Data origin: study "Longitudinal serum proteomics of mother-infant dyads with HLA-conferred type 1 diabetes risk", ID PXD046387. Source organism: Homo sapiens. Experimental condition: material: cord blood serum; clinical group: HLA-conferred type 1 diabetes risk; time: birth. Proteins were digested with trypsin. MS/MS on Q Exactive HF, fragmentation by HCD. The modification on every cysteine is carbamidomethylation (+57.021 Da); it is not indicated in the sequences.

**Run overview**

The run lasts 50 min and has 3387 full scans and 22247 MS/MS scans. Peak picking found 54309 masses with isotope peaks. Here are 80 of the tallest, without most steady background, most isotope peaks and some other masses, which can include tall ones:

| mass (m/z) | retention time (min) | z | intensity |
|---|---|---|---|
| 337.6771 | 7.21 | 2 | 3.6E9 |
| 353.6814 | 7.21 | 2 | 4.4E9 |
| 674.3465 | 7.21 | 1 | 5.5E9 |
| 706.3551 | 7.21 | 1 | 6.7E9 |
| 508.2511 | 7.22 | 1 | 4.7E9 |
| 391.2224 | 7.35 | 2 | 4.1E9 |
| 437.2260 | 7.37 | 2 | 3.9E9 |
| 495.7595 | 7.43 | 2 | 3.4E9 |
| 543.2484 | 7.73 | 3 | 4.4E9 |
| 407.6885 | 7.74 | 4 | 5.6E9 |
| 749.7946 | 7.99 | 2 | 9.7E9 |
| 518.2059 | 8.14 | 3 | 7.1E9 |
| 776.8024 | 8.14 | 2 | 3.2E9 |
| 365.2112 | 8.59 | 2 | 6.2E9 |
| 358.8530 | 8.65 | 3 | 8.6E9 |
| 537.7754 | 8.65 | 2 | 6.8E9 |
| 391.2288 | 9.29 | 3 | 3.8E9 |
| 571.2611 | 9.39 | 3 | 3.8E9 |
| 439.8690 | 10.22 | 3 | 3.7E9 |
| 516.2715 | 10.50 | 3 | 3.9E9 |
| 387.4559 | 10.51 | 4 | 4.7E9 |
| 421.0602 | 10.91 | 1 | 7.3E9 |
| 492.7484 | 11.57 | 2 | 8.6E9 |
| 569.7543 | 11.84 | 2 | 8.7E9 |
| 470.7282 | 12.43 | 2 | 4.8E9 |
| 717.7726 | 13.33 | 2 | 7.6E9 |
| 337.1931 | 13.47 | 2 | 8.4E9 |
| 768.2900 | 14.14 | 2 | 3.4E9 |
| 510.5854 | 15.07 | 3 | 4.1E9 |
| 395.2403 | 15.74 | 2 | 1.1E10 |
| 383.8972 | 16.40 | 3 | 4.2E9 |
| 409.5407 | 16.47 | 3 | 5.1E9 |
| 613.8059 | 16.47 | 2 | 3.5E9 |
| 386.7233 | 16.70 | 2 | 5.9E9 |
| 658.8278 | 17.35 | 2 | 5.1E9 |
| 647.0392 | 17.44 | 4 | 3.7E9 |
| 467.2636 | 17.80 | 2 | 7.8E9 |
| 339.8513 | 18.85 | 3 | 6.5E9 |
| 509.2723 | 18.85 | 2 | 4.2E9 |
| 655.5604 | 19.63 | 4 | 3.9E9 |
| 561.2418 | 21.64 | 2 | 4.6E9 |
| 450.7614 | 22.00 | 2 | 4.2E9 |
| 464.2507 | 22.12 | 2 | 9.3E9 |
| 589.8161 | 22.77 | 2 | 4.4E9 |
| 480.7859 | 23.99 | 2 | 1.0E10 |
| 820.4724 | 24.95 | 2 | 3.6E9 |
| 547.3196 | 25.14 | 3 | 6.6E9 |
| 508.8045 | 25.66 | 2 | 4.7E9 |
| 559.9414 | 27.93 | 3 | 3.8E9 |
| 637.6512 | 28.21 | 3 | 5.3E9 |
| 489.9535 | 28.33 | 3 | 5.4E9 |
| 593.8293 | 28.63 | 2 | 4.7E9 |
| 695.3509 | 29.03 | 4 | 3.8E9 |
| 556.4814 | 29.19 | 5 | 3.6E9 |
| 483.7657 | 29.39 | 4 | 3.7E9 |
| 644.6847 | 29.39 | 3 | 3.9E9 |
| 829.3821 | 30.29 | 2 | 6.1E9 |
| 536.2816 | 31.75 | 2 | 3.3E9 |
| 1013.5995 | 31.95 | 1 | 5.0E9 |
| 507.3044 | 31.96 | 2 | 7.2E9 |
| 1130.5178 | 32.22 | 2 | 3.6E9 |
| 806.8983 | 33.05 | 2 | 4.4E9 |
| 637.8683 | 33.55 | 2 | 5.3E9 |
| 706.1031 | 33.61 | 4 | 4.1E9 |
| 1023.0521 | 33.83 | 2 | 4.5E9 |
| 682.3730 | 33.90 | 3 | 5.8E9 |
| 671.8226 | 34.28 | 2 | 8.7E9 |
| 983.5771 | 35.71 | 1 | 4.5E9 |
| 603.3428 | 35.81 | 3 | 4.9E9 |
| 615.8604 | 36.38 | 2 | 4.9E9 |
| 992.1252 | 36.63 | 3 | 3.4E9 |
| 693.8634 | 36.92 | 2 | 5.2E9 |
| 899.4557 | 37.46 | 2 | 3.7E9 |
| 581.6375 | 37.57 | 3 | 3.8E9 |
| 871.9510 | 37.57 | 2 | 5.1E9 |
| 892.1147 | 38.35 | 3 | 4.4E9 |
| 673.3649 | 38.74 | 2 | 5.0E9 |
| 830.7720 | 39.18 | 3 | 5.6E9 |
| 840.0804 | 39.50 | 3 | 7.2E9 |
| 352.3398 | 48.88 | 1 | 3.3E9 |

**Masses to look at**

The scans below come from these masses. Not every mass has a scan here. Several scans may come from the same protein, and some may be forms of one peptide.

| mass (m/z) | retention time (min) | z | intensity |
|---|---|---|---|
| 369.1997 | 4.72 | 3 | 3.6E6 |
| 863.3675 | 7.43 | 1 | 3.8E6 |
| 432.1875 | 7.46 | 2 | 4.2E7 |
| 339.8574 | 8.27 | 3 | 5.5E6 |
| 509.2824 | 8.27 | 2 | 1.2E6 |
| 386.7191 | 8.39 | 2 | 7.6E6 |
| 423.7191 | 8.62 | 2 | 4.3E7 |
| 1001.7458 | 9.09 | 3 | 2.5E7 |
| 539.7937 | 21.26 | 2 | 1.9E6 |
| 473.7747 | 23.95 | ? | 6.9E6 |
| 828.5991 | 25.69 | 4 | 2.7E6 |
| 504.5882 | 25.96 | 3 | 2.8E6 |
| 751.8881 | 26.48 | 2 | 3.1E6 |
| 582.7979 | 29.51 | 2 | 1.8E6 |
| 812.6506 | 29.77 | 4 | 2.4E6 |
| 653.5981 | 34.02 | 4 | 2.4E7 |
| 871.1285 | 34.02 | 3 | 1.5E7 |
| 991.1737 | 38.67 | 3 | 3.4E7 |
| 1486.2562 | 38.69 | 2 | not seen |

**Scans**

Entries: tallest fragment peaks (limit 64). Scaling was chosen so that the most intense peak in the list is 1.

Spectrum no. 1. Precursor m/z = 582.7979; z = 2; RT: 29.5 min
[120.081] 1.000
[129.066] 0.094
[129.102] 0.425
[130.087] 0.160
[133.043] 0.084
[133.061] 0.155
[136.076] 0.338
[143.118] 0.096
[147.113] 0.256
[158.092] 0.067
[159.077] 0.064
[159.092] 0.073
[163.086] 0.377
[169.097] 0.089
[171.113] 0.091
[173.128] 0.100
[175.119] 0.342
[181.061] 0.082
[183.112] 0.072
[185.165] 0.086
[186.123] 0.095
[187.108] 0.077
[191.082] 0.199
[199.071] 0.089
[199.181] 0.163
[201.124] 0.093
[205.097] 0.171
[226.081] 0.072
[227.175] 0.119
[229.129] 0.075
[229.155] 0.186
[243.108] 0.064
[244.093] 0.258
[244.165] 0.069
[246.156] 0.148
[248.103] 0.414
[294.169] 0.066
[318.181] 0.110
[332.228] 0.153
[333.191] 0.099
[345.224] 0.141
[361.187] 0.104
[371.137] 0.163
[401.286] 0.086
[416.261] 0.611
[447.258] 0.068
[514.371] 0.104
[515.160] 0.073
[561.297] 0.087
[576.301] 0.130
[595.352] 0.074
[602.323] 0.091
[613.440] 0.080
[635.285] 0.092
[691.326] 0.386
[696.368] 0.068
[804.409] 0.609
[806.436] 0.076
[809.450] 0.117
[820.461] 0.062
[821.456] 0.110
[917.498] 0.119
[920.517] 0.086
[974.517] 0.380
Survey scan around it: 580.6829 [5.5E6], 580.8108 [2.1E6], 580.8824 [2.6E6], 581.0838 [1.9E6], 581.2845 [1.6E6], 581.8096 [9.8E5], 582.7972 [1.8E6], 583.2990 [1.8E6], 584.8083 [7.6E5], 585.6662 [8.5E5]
Peak annotations:
120.081  F immonium
804.409  y7
129.102  y1-H2O
248.103  b2
691.326  y6
974.517  y9
163.086  a1
147.113  y1
191.082  b1
199.181  int LL-CO
130.087  y1-NH3
332.228  y3
576.301  y5
227.175  int LL
917.498  y8
361.187  b3
333.191  a3
143.118  int GL-CO
186.123  int GK
171.113  int GL
447.258  y4
ID: (+43.01)-FGLLDEDGKK, probability 0.85 or none of these, probability 0.15
Protein: Complement C4-B (C4B, P0C0L5) (or a close relative)

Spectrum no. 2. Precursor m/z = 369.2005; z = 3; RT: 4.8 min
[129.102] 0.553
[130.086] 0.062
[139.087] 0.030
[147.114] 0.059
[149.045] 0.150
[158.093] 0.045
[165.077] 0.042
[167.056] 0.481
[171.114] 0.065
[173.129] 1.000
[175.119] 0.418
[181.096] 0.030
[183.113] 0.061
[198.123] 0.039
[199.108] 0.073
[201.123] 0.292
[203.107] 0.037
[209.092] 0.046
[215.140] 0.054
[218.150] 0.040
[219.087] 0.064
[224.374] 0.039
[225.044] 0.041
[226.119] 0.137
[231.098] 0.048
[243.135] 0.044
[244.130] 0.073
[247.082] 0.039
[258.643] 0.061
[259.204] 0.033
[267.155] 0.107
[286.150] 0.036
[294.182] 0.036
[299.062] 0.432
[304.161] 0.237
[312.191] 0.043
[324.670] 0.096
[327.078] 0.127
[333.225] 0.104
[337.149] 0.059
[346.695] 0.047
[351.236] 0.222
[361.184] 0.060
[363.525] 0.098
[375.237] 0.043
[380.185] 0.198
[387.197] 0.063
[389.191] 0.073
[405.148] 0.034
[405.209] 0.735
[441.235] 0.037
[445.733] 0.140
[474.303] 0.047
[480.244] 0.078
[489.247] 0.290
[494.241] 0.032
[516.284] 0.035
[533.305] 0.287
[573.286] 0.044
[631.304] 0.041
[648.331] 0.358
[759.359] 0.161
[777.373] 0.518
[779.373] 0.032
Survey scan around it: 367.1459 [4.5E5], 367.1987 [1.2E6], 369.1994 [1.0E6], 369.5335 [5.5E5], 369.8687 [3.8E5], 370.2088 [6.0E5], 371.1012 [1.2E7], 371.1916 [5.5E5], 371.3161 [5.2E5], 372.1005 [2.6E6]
Peak annotations:
173.129  int SL-CO
405.209  y3
777.373  y6
175.119  y1
648.331  y5
201.123  int SL
489.247  y8²⁺
533.305  y4
304.161  y2
380.185  y6-H2O²⁺
759.359  y6-H2O
445.733  y7²⁺
267.155  y4²⁺
363.525  parent-NH3³⁺
324.670  y5²⁺
480.244  y8-H2O²⁺
244.130  int DK
389.191  y6²⁺
199.108  b2-NH3
387.197  y3-H2O
258.643  y4-NH3²⁺
183.113  int SL-H2O
215.140  int LE-CO
231.098  int TE
158.093  y1-NH3
243.135  int LE
573.286  b5
312.191  b3-NH3
631.304  y5-NH3
198.123  b2-H2O
441.235  b4-NH3
203.107  y3²⁺
286.150  y2-H2O
516.284  y4-NH3
ID: KSLEDKTER, probability 0.99
Protein: Prothrombin (F2, P00734)

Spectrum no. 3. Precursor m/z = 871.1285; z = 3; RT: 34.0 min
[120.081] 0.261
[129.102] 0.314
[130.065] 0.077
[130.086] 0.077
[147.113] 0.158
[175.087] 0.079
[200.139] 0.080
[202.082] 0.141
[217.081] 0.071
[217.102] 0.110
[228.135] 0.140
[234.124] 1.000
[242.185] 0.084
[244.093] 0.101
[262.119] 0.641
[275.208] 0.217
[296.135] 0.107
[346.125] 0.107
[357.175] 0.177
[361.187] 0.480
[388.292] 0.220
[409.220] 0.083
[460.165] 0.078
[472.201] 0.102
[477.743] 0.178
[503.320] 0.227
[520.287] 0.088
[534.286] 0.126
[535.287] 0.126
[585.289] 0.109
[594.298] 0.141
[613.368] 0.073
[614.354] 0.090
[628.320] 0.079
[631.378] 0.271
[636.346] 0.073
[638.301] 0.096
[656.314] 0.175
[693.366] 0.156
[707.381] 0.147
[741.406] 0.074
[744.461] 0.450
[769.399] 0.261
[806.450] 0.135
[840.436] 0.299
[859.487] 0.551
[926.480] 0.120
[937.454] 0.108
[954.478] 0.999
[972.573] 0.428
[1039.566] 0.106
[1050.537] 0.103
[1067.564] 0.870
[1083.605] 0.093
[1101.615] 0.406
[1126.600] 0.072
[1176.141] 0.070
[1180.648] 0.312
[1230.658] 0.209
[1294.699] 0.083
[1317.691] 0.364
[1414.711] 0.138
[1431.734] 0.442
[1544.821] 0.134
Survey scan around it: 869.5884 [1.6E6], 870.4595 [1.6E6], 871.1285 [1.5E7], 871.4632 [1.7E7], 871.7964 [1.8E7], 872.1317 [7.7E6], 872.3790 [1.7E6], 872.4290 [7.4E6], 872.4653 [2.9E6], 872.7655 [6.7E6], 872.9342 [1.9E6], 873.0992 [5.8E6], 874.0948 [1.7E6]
Peak annotations:
234.124  a2
954.478  b9
1067.564  b10
262.119  b2
859.487  y7
361.187  b3
744.461  y6
1431.734  y12
972.573  y8
1101.615  y9
1317.691  y11
129.102  y1-H2O
1180.648  b11
840.436  b8
631.378  y5
769.399  b7
120.081  F immonium
503.320  y4
388.292  y3
275.208  y2
1230.658  y10
477.743  b9²⁺
357.175  int DIQ
656.314  b6
147.113  y1
202.082  int NS
228.135  int NI
1414.711  y12-NH3
1544.821  y13
534.286  b10²⁺
926.480  a9
937.454  b9-NH3
296.135  int ASH
346.125  int SEE
1039.566  a10
1050.537  b10-NH3
472.201  int DIQD
244.093  int QD
638.301  b6-H2O
1083.605  y9-H2O
614.354  y5-NH3
242.185  int LK
409.220  int ASHI
1294.699  b12
200.139  int NI-CO
628.320  a6
460.165  int NSEE
130.086  y1-NH3
741.406  a7
613.368  y5-H2O
217.081  int SE
ID: NFVASHIANILNSEELDIQDLKK, probability 0.99
Protein: Apolipoprotein B-100 (APOB, P04114)

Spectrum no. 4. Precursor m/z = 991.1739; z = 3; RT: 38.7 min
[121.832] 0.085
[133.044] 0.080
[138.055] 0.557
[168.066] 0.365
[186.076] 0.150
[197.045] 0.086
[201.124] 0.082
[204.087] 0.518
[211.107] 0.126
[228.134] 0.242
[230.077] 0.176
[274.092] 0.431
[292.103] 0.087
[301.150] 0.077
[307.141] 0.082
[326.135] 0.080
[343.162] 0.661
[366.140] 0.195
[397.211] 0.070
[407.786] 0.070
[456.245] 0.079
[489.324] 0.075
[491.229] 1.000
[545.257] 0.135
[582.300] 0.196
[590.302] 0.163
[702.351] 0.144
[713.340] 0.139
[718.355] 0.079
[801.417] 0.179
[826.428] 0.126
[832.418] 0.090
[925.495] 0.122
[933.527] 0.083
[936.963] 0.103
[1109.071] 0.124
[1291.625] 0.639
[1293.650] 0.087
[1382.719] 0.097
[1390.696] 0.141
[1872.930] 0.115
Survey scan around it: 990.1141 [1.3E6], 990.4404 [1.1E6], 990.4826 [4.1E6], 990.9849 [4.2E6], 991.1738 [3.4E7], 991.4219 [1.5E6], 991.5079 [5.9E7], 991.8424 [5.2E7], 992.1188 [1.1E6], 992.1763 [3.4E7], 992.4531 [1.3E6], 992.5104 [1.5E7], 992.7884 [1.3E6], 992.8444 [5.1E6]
Peak annotations:
491.229  y4
343.162  b3
1291.625  y11
228.134  b2
582.300  int PTFHV
230.077  int ND
590.302  y5
1390.696  y12
211.107  b2-NH3
1872.930  y16
936.963  y16²⁺
832.418  b15-NH3²⁺
307.141  y2
326.135  b3-NH3
133.044  C(cam) immonium
718.355  y6
456.245  b4
301.150  int NSV
ID: LNDLNSVLVMPTFHVPFTDLQVPSCK, probability 0.90
Protein: Apolipoprotein B-100 (APOB, P04114)

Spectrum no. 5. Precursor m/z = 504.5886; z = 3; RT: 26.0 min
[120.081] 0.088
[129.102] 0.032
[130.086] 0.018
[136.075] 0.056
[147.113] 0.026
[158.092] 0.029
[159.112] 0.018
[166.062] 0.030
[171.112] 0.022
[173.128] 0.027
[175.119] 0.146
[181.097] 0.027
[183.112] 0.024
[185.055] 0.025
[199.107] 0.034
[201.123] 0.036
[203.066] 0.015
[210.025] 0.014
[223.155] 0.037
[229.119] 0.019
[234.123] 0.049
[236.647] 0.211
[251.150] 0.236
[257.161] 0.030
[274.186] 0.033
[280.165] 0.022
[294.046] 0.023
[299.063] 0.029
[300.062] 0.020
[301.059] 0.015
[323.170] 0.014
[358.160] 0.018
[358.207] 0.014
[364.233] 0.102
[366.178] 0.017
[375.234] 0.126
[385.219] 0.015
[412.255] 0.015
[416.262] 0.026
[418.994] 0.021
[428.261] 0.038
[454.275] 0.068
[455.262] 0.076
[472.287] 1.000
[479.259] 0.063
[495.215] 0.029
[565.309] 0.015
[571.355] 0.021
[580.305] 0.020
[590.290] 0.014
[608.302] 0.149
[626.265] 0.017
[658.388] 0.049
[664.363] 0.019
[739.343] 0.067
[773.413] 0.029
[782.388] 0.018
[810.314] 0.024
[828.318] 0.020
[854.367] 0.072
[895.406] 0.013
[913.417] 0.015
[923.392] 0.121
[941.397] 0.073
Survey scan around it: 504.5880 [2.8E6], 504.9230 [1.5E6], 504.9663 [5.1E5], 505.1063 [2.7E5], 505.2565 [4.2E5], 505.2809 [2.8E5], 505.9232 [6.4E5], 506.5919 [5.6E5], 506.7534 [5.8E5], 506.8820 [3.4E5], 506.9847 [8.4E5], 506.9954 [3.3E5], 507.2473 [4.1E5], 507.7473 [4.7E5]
Peak annotations:
472.287  y4
251.150  b2
236.647  y4²⁺
608.302  b5
175.119  y1
375.234  y3
923.392  b8-H2O
364.233  b3
455.262  y4-NH3
941.397  b8
854.367  b7
454.275  y4-H2O
739.343  b6
479.259  b4
658.388  y6
223.155  a2
201.123  int TV
199.107  int PT
274.186  y2
257.161  y2-NH3
158.092  y1-NH3
773.413  y7
181.097  int PT-H2O
173.128  int TV-CO
185.055  int DS-H2O
183.112  int TV-H2O
171.112  int PT-CO
571.355  y5
580.305  a5
229.119  int ID
358.160  int IDE
366.178  int HID
203.066  int DS
590.290  b5-H2O
358.207  y3-NH3
ID: LHIDEMDSVPTVR, probability 0.99
Protein: Vascular cell adhesion protein 1 (VCAM1, P19320)

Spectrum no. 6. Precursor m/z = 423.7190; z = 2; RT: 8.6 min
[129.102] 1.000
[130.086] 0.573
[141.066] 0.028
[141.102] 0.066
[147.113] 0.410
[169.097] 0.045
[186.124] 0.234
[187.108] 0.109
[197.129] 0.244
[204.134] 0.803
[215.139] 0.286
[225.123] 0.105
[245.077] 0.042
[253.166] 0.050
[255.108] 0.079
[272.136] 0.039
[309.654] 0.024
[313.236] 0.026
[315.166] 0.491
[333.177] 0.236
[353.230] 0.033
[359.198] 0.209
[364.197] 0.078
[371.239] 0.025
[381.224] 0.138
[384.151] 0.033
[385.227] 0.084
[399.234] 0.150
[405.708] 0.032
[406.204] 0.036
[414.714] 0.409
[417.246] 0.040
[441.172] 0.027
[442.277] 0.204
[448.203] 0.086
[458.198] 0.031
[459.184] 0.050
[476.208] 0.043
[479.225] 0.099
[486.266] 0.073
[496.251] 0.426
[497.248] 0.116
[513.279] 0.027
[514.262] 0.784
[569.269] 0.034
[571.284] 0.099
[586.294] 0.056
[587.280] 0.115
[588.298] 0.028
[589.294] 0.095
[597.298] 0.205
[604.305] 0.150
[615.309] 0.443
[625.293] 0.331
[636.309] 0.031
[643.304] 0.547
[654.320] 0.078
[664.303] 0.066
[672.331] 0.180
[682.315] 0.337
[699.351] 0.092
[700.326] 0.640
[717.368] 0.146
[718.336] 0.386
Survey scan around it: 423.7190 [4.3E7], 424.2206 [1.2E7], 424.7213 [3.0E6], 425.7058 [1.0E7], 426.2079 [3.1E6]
Peak annotations:
129.102  a1
204.134  y2
514.262  b5
700.326  b7
130.086  y1-NH3
643.304  b6
315.166  b3
615.309  a6
496.251  b5-H2O
147.113  y1
414.714  parent-H2O²⁺
682.315  b7-H2O
625.293  b6-H2O
333.177  y3
186.124  y2-H2O
672.331  y7-H2O
187.108  y2-NH3
571.284  y6-H2O
589.294  y6
486.266  a5
ID: (+43.01)-LTGQAEGK, probability 0.65 or none of these, probability 0.35
Protein: Sterile alpha motif domain-containing protein 9-like (SAMD9L, Q8IVG5), if the peptide is right

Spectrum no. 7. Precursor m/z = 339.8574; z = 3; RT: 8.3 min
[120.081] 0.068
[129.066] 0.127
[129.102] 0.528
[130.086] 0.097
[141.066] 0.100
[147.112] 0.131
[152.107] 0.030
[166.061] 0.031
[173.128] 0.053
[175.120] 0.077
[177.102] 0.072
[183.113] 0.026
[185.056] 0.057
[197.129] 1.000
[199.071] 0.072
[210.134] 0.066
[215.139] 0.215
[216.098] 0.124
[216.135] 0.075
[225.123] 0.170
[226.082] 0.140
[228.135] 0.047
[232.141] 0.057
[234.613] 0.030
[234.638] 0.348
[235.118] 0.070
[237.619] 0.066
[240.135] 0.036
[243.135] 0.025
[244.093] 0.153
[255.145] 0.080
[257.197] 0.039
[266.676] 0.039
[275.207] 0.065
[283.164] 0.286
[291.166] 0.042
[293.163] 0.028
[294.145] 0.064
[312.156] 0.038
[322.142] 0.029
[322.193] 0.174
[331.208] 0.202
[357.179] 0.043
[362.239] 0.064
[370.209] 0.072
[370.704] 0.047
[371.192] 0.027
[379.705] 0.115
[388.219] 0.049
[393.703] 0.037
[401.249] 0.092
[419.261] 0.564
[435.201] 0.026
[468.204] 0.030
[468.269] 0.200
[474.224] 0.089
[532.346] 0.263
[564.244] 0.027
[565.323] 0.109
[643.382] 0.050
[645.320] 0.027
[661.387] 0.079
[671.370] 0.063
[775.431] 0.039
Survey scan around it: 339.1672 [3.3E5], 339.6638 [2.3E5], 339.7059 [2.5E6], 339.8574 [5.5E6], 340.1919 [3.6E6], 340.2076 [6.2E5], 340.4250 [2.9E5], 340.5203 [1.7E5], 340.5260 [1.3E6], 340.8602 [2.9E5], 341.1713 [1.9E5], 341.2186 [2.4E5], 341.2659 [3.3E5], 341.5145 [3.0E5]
Peak annotations:
419.261  y4
129.102  y1-H2O
532.346  y5
215.139  a2
322.193  y6-H2O²⁺
225.123  b2-H2O
147.112  y1
379.705  y7-NH3²⁺
130.086  y1-NH3
401.249  y4-H2O
661.387  y6
210.134  y4²⁺
275.207  y2
362.239  y3
643.382  y6-H2O
388.219  y7²⁺
357.179  b3
257.197  y2-H2O
266.676  y5²⁺
775.431  y7
468.204  b4-H2O
243.135  b2
ID: ELNELGSKK, probability 0.99
Protein: Complement C2 (C2, P06681)

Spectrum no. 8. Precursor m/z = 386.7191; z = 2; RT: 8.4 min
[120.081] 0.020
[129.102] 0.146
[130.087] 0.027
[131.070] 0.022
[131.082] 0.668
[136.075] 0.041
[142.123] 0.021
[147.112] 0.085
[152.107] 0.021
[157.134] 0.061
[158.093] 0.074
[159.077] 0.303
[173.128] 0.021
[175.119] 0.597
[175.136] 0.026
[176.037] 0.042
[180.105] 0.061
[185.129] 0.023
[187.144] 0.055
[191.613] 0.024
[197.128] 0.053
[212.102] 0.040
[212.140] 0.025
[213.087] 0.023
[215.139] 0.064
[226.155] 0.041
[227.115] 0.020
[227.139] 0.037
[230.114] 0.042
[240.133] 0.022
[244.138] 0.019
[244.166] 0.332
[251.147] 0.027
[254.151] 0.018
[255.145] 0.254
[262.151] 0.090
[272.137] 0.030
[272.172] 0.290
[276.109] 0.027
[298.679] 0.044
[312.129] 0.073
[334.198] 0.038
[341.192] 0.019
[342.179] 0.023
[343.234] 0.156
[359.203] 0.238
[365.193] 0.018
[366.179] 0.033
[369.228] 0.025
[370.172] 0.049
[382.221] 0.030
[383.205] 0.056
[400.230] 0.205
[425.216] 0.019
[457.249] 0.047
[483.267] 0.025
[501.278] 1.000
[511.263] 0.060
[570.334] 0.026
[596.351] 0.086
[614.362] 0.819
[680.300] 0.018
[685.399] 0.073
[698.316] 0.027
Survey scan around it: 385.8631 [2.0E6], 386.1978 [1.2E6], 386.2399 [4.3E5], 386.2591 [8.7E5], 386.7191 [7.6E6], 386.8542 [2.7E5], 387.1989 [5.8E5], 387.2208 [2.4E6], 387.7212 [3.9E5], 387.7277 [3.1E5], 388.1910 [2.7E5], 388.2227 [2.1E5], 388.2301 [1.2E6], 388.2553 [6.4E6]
Peak annotations:
501.278  y4
614.362  y5
131.082  a2
175.119  y1
244.166  a3
159.077  b2
272.172  y2
255.145  y2-NH3
400.230  y3
596.351  y5-H2O
158.093  y1-NH3
685.399  y6
215.139  int LT
157.134  int AL-CO
383.205  y3-NH3
187.144  int LT-CO
197.128  int LT-H2O
298.679  y5-H2O²⁺
230.114  int TQ
212.102  int TQ-H2O
334.198  y6-H2O²⁺
382.221  y3-H2O
483.267  y4-H2O
185.129  int AL
254.151  b3-H2O
ID: SALTQPR, probability 0.99
Protein: Immunoglobulin lambda variable 2-11 (IGLV2-11, P01706)

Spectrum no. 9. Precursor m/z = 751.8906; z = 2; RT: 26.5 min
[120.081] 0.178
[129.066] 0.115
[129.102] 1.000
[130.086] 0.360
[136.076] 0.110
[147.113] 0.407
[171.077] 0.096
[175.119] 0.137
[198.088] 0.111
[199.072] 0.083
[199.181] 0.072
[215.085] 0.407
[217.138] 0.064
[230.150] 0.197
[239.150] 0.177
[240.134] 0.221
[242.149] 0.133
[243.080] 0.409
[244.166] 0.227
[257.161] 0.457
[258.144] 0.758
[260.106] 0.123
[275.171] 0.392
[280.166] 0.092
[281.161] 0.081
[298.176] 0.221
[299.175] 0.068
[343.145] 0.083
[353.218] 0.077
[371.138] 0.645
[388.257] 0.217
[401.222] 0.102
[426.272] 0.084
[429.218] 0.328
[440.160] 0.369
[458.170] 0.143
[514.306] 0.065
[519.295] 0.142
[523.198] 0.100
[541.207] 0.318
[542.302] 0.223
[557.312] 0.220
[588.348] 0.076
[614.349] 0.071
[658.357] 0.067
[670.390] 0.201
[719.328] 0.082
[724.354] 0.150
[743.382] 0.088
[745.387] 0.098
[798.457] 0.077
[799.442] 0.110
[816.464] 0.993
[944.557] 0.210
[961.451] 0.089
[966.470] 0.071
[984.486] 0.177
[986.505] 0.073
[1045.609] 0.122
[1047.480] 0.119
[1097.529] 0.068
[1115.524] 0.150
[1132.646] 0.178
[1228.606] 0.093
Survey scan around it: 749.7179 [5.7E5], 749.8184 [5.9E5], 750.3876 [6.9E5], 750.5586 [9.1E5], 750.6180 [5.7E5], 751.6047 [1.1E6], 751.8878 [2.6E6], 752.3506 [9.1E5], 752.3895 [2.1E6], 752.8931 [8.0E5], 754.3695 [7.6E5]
Peak annotations:
129.102  y1-H2O
816.464  y7
258.144  y2-NH3
371.138  b3
257.161  y2-H2O
147.113  y1
275.171  y2
440.160  b4-H2O
130.086  y1-NH3
429.218  int PSLM
541.207  b5-H2O
542.302  int PSLMI
298.176  int PSL
388.257  y3
944.557  y8
230.150  int TK
1132.646  y10
984.486  b9
1115.524  b10
458.170  b4
519.295  y4
242.149  int IQ
260.106  b2
1045.609  y9
799.442  y7-NH3
171.077  int Q(-17.03)S-CO
1228.606  b11
280.166  int PSL-H2O
743.382  parent-NH3²⁺
426.272  int KPSL
343.145  a3
199.072  int Q(-17.03)S
798.457  y7-H2O
966.470  b9-H2O
514.306  y9-H2O²⁺
ID: CVQ(-17.03)STKPSLMIQK, probability 0.75 or none of these, probability 0.25
Protein: Apolipoprotein B-100 (APOB, P04114), if the peptide is right

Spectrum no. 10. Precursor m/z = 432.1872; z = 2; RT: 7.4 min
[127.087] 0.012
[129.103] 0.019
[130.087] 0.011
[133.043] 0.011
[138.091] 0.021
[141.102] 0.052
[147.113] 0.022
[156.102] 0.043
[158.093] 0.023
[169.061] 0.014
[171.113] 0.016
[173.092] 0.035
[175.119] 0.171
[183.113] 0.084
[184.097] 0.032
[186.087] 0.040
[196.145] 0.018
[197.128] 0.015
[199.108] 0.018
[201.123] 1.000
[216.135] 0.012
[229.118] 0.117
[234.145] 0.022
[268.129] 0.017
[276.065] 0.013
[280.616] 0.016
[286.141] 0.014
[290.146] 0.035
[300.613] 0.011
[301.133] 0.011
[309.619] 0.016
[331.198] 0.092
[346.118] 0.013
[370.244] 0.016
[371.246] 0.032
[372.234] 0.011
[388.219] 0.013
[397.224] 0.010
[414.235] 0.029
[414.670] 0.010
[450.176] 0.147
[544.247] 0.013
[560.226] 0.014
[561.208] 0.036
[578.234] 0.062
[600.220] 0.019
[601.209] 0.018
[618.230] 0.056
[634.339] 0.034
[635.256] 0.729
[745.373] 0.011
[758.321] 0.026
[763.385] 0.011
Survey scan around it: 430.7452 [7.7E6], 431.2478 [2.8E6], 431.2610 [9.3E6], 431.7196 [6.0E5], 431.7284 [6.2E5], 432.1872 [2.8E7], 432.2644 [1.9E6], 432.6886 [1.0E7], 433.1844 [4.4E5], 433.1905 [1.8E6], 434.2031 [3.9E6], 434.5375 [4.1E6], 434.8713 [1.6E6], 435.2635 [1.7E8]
Peak annotations:
201.123  a2
635.256  y5
175.119  y1
450.176  y3
229.118  b2
578.234  y4
618.230  y5-NH3
186.087  int GQ
561.208  y4-NH3
290.146  y2
158.093  y1-NH3
268.129  b3-H2O
309.619  y5-NH3²⁺
171.113  int LG
280.616  y4-H2O²⁺
286.141  b3
560.226  y4-H2O
276.065  int CD
346.118  int GQC
133.043  C(cam) immonium
ID: DLGQCDR, probability 0.99
Protein: Apolipoprotein B-100 (APOB, P04114)

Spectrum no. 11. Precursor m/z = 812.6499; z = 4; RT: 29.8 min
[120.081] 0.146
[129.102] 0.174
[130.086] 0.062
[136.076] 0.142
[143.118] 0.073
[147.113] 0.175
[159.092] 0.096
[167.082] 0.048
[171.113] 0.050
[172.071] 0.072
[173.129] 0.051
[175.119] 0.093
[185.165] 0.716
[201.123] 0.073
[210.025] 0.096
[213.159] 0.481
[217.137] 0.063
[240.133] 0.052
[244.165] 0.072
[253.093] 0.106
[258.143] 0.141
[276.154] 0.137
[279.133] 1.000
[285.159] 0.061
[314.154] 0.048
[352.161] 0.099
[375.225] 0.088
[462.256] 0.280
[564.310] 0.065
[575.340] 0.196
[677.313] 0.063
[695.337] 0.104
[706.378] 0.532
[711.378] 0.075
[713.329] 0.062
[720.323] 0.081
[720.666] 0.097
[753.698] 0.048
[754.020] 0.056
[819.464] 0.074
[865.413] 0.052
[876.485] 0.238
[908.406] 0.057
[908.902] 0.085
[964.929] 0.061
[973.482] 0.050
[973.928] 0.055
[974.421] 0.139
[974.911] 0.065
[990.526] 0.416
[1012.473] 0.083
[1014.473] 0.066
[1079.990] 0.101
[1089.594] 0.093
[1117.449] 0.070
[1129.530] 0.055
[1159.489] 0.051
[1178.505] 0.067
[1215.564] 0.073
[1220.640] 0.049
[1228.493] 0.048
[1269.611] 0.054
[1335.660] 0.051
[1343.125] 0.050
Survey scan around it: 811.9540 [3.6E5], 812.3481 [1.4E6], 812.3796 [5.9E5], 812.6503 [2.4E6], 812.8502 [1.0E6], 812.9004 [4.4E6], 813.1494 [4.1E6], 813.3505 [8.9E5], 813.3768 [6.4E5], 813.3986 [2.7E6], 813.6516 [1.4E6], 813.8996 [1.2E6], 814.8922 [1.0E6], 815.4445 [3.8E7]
Peak annotations:
185.165  a2
706.378  y6
213.159  b2
990.526  y9
462.256  y4
876.485  y8
575.340  y5
147.113  y1
129.102  y1-H2O
120.081  F immonium
136.076  Y immonium
258.143  y2-H2O
276.154  y2
253.093  int DH
1079.990  b18²⁺
352.161  int VDH
1089.594  y10
375.225  y3
1012.473  y26³⁺
720.323  b18³⁺
711.378  b6
819.464  y7
143.118  int GI-CO
201.123  int LS
172.071  int NG
1014.473  b17²⁺
564.310  b5
130.086  y1-NH3
1129.530  b19²⁺
865.413  y15²⁺
1335.660  y12
173.129  int LS-CO
171.113  int GI
1220.640  y11
ID: VLVDHFGYTKDDKHEQDMVNGIMLSVEK, probability 0.99
Protein: Apolipoprotein B-100 (APOB, P04114)

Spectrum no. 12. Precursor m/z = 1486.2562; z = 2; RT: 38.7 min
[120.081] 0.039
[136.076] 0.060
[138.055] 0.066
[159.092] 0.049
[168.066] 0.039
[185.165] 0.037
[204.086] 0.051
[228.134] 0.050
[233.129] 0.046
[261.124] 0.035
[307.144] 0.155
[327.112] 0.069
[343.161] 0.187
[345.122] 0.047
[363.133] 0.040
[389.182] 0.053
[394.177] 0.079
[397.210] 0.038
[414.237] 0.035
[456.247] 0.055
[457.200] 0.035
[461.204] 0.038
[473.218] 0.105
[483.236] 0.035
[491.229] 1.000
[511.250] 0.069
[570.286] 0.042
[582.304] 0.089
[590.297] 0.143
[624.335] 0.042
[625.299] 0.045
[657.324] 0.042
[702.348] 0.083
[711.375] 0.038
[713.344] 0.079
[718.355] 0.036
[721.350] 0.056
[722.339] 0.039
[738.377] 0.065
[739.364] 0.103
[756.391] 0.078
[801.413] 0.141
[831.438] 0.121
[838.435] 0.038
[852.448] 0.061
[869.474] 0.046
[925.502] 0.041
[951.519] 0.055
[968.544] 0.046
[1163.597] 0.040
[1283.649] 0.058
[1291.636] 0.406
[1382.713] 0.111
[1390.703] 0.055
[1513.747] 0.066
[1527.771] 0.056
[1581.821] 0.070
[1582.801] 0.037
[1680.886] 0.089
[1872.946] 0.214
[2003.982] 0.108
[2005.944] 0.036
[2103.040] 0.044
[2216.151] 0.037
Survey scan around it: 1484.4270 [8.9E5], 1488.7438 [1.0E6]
The same neutral mass as scan 4, at another charge and at about the same time. Shared peaks include that scan's b4, y2, y4, y5, y6, y11, y12 and y16.
Peak annotations:
491.229  y4
1291.636  y11
1872.946  y16
343.161  b3
307.144  y2
590.297  y5
831.438  y7
2003.982  y17
473.218  y4-H2O
739.364  b7-NH3
582.304  int PTFHV
1680.886  b15
702.348  int PFTDLQ
394.177  y3
756.391  b7
1581.821  b14
327.112  int PSC-H2O
738.377  b7-H2O
852.448  b8-NH3
1527.771  y13
456.247  b4
951.519  b9-NH3
1390.703  y12
228.134  b2
345.122  int PSC
968.544  b9
869.474  b8
2103.040  y18
657.324  b6
570.286  b5
120.081  F immonium
461.204  int PFTD
2216.151  y19
718.355  y6
414.237  int LNSV
483.236  int PTFH
ID: LNDLNSVLVMPTFHVPFTDLQVPSCK, probability 0.99
Protein: Apolipoprotein B-100 (APOB, P04114)

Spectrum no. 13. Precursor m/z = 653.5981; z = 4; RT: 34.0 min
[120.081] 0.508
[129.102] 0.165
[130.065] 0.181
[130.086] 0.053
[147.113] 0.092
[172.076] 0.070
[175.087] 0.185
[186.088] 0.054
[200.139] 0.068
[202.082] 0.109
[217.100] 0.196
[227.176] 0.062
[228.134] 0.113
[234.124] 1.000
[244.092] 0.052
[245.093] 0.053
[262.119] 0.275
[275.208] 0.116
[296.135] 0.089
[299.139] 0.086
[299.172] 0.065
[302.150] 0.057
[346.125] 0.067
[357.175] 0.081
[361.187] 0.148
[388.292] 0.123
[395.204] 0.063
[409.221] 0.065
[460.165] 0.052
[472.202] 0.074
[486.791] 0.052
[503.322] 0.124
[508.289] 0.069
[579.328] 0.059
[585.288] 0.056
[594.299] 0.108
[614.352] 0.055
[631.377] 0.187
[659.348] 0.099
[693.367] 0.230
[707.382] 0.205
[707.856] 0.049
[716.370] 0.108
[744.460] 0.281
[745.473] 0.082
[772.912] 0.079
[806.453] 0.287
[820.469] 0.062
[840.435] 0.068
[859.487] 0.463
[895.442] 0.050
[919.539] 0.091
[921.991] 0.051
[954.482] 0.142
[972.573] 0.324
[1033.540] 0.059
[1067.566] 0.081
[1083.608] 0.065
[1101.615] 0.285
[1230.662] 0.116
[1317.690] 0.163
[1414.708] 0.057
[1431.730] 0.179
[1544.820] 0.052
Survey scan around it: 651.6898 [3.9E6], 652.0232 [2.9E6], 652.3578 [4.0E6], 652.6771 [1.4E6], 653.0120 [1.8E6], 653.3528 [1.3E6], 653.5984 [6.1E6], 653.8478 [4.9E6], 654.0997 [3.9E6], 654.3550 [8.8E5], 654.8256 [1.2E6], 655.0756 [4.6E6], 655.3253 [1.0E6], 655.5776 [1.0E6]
Same neutral mass as scan 3, at another charge and at about the same time. Recurring here: that scan's y6, y7, y8, y9, y10, y11, y12 and y13.
Peak annotations:
234.124  a2
120.081  F immonium
859.487  y7
972.573  y8
1101.615  y9
744.460  y6
262.119  b2
631.377  y5
1431.730  y12
129.102  y1-H2O
1317.690  y11
361.187  b3
954.482  b9
503.322  y4
388.292  y3
275.208  y2
1230.662  y10
228.134  int NI
202.082  int NS
716.370  y12²⁺
659.348  y11²⁺
147.113  y1
296.135  int ASH
1067.566  b10
357.175  int DIQ
772.912  y13²⁺
472.202  int DIQD
200.139  int NI-CO
840.435  b8
346.125  int SEE
1083.608  y9-H2O
409.221  int ASHI
299.172  int IAN
395.204  int VASH
227.176  int IL
1414.708  y12-NH3
614.352  y5-NH3
186.088  int AN
245.093  b2-NH3
130.086  y1-NH3
1544.820  y13
244.092  int QD
460.165  int NSEE
486.791  y8²⁺
921.991  y16²⁺
707.856  y12-NH3²⁺
ID: NFVASHIANILNSEELDIQDLKK, probability 0.99
Protein: Apolipoprotein B-100 (APOB, P04114)

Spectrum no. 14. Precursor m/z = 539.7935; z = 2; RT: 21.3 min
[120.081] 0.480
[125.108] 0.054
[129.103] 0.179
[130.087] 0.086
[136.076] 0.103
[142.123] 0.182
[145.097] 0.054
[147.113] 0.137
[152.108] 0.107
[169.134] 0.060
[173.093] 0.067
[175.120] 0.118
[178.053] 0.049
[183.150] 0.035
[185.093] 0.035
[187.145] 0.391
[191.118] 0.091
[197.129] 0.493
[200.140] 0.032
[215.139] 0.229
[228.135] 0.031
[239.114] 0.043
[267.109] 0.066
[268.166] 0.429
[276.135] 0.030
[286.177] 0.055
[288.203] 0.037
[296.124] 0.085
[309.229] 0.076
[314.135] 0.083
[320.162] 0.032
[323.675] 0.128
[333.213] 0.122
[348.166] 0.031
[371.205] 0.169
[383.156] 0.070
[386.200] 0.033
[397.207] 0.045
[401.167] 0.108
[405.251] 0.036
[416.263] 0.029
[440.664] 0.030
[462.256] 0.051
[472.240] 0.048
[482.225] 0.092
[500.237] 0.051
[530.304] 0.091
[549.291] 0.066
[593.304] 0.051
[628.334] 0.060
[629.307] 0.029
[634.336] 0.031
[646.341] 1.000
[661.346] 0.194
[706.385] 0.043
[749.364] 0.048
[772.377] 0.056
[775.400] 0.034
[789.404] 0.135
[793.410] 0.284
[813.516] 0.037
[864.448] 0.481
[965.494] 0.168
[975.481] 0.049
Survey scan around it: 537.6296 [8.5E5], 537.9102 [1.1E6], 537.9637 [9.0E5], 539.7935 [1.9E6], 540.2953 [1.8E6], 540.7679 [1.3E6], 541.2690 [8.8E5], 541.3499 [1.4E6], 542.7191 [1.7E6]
Peak annotations:
646.341  y6
197.129  b2-H2O
864.448  y8
120.081  F immonium
268.166  b3-H2O
187.145  a2
793.410  y7
215.139  b2
129.103  y1-H2O
965.494  y9
147.113  y1
323.675  y6²⁺
333.213  y3
401.167  int PSES
130.087  y1-NH3
296.124  int PSE-H2O
314.135  int PSE
173.093  int TA
549.291  y5
628.334  y6-H2O
286.177  b3
145.097  int TA-CO
462.256  y4
500.237  int PSESV
397.207  y7²⁺
185.093  int PS
775.400  y7-H2O
320.162  int TAF
ID: LTAFPSESVK, probability 0.99
Protein: Vascular cell adhesion protein 1 (VCAM1, P19320)

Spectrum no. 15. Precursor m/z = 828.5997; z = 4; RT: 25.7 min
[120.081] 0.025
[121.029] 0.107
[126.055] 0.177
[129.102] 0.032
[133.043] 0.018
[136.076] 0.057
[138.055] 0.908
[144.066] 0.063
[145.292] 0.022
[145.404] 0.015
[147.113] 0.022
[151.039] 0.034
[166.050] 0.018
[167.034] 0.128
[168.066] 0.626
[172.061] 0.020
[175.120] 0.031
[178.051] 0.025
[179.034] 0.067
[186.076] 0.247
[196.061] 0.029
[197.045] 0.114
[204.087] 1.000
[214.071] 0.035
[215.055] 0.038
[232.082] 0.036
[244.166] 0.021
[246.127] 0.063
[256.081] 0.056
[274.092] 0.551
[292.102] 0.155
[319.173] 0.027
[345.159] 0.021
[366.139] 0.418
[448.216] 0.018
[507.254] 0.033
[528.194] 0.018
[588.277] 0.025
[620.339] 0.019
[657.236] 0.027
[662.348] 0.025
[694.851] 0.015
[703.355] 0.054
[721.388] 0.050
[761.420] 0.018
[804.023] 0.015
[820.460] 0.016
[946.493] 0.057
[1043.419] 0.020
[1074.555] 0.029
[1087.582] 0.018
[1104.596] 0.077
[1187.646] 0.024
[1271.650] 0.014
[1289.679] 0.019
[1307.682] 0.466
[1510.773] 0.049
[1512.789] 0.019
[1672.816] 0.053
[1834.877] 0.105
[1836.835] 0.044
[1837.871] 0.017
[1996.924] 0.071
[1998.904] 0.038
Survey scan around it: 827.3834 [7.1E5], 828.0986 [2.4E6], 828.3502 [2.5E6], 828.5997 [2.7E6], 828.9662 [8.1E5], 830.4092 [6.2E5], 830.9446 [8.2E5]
Peak annotations:
204.087  ox HexNAc
138.055  ox HexNAc fragment
168.066  ox HexNAc-2H2O
274.092  ox NeuAc-H2O
1307.682  Y1
366.139  ox HexHexNAc
186.076  ox HexNAc-H2O
292.102  ox NeuAc
1834.877  Y4
1104.596  Y0
1996.924  Y5
144.066  ox HexNAc fragment
1672.816  Y3
721.388  y7
1510.773  Y2
507.254  y5
175.120  y1
657.236  ox HexHexNAcNeuAc
620.339  y6
528.194  ox Hex2HexNAc
820.460  y8
ID: GLN(+2204.77)VTLSSTGR with an M+2 precursor, probability 0.90
Protein: Complement C4-B (C4B, P0C0L5) (or a close relative)

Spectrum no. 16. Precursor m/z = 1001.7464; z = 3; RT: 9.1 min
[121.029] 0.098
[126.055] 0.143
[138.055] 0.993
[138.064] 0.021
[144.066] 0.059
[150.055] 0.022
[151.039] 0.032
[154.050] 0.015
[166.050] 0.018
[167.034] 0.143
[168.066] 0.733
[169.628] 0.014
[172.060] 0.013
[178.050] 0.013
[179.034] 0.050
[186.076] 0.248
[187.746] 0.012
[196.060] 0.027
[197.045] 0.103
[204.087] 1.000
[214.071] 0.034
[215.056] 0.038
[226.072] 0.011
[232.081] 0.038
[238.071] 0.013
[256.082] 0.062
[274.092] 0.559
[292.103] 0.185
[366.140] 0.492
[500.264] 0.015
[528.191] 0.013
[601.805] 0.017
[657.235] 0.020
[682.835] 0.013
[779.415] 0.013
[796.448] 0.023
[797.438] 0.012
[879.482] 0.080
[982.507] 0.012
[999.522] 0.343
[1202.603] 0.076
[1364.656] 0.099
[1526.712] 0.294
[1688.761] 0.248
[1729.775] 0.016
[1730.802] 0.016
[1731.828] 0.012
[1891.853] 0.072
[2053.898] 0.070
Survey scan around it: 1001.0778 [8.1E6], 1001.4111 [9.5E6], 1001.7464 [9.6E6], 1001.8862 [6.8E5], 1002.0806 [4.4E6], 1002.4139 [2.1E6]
Peak annotations: -
ID: unidentified

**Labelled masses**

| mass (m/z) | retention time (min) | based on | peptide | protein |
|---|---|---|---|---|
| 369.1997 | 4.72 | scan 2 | KSLEDKTER | F2 |
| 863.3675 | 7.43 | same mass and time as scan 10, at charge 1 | DLGQCDR | APOB |
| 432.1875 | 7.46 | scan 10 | DLGQCDR | APOB |
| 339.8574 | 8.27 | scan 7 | ELNELGSKK | C2 |
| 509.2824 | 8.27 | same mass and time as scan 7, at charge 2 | ELNELGSKK | C2 |
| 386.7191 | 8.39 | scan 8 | SALTQPR | IGLV2-11 |
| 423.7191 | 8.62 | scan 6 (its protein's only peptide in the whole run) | (+43.01)-LTGQAEGK (uncertain) | SAMD9L, if the peptide is right (rests on one peptide) |
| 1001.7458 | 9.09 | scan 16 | unlabelled | - |
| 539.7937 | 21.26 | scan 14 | LTAFPSESVK | VCAM1 |
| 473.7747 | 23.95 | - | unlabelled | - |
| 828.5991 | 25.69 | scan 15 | GLN(+2204.77)VTLSSTGR with an M+2 precursor | C4B (or a close relative) |
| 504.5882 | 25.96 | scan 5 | LHIDEMDSVPTVR | VCAM1 |
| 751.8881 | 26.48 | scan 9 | CVQ(-17.03)STKPSLMIQK (uncertain) | APOB, if the peptide is right |
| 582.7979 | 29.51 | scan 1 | (+43.01)-FGLLDEDGKK | C4B (or a close relative) |
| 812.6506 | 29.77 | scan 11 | VLVDHFGYTKDDKHEQDMVNGIMLSVEK | APOB |
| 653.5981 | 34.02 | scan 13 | NFVASHIANILNSEELDIQDLKK | APOB |
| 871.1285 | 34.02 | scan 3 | NFVASHIANILNSEELDIQDLKK | APOB |
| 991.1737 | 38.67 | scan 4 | LNDLNSVLVMPTFHVPFTDLQVPSCK | APOB |
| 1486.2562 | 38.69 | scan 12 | LNDLNSVLVMPTFHVPFTDLQVPSCK | APOB |

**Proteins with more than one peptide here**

- Scans 1 and 15: 2 peptides of Complement C4-B (C4B, P0C0L5). These scans cover residues 284-293 and 1326-1336 of its 1744 residues. Each could also come from a close relative.
- Scans 3, 4, 10, 11, 12 and 13: 4 peptides of Apolipoprotein B-100 (APOB, P04114). These scans cover residues 208-214, 591-613, 733-760 and 3737-3762 of its 4563 residues. Scan 9 may belong here too.
- Scans 5 and 14: 2 peptides of Vascular cell adhesion protein 1 (VCAM1, P19320). These scans cover residues 199-211 and 605-614 of its 739 residues.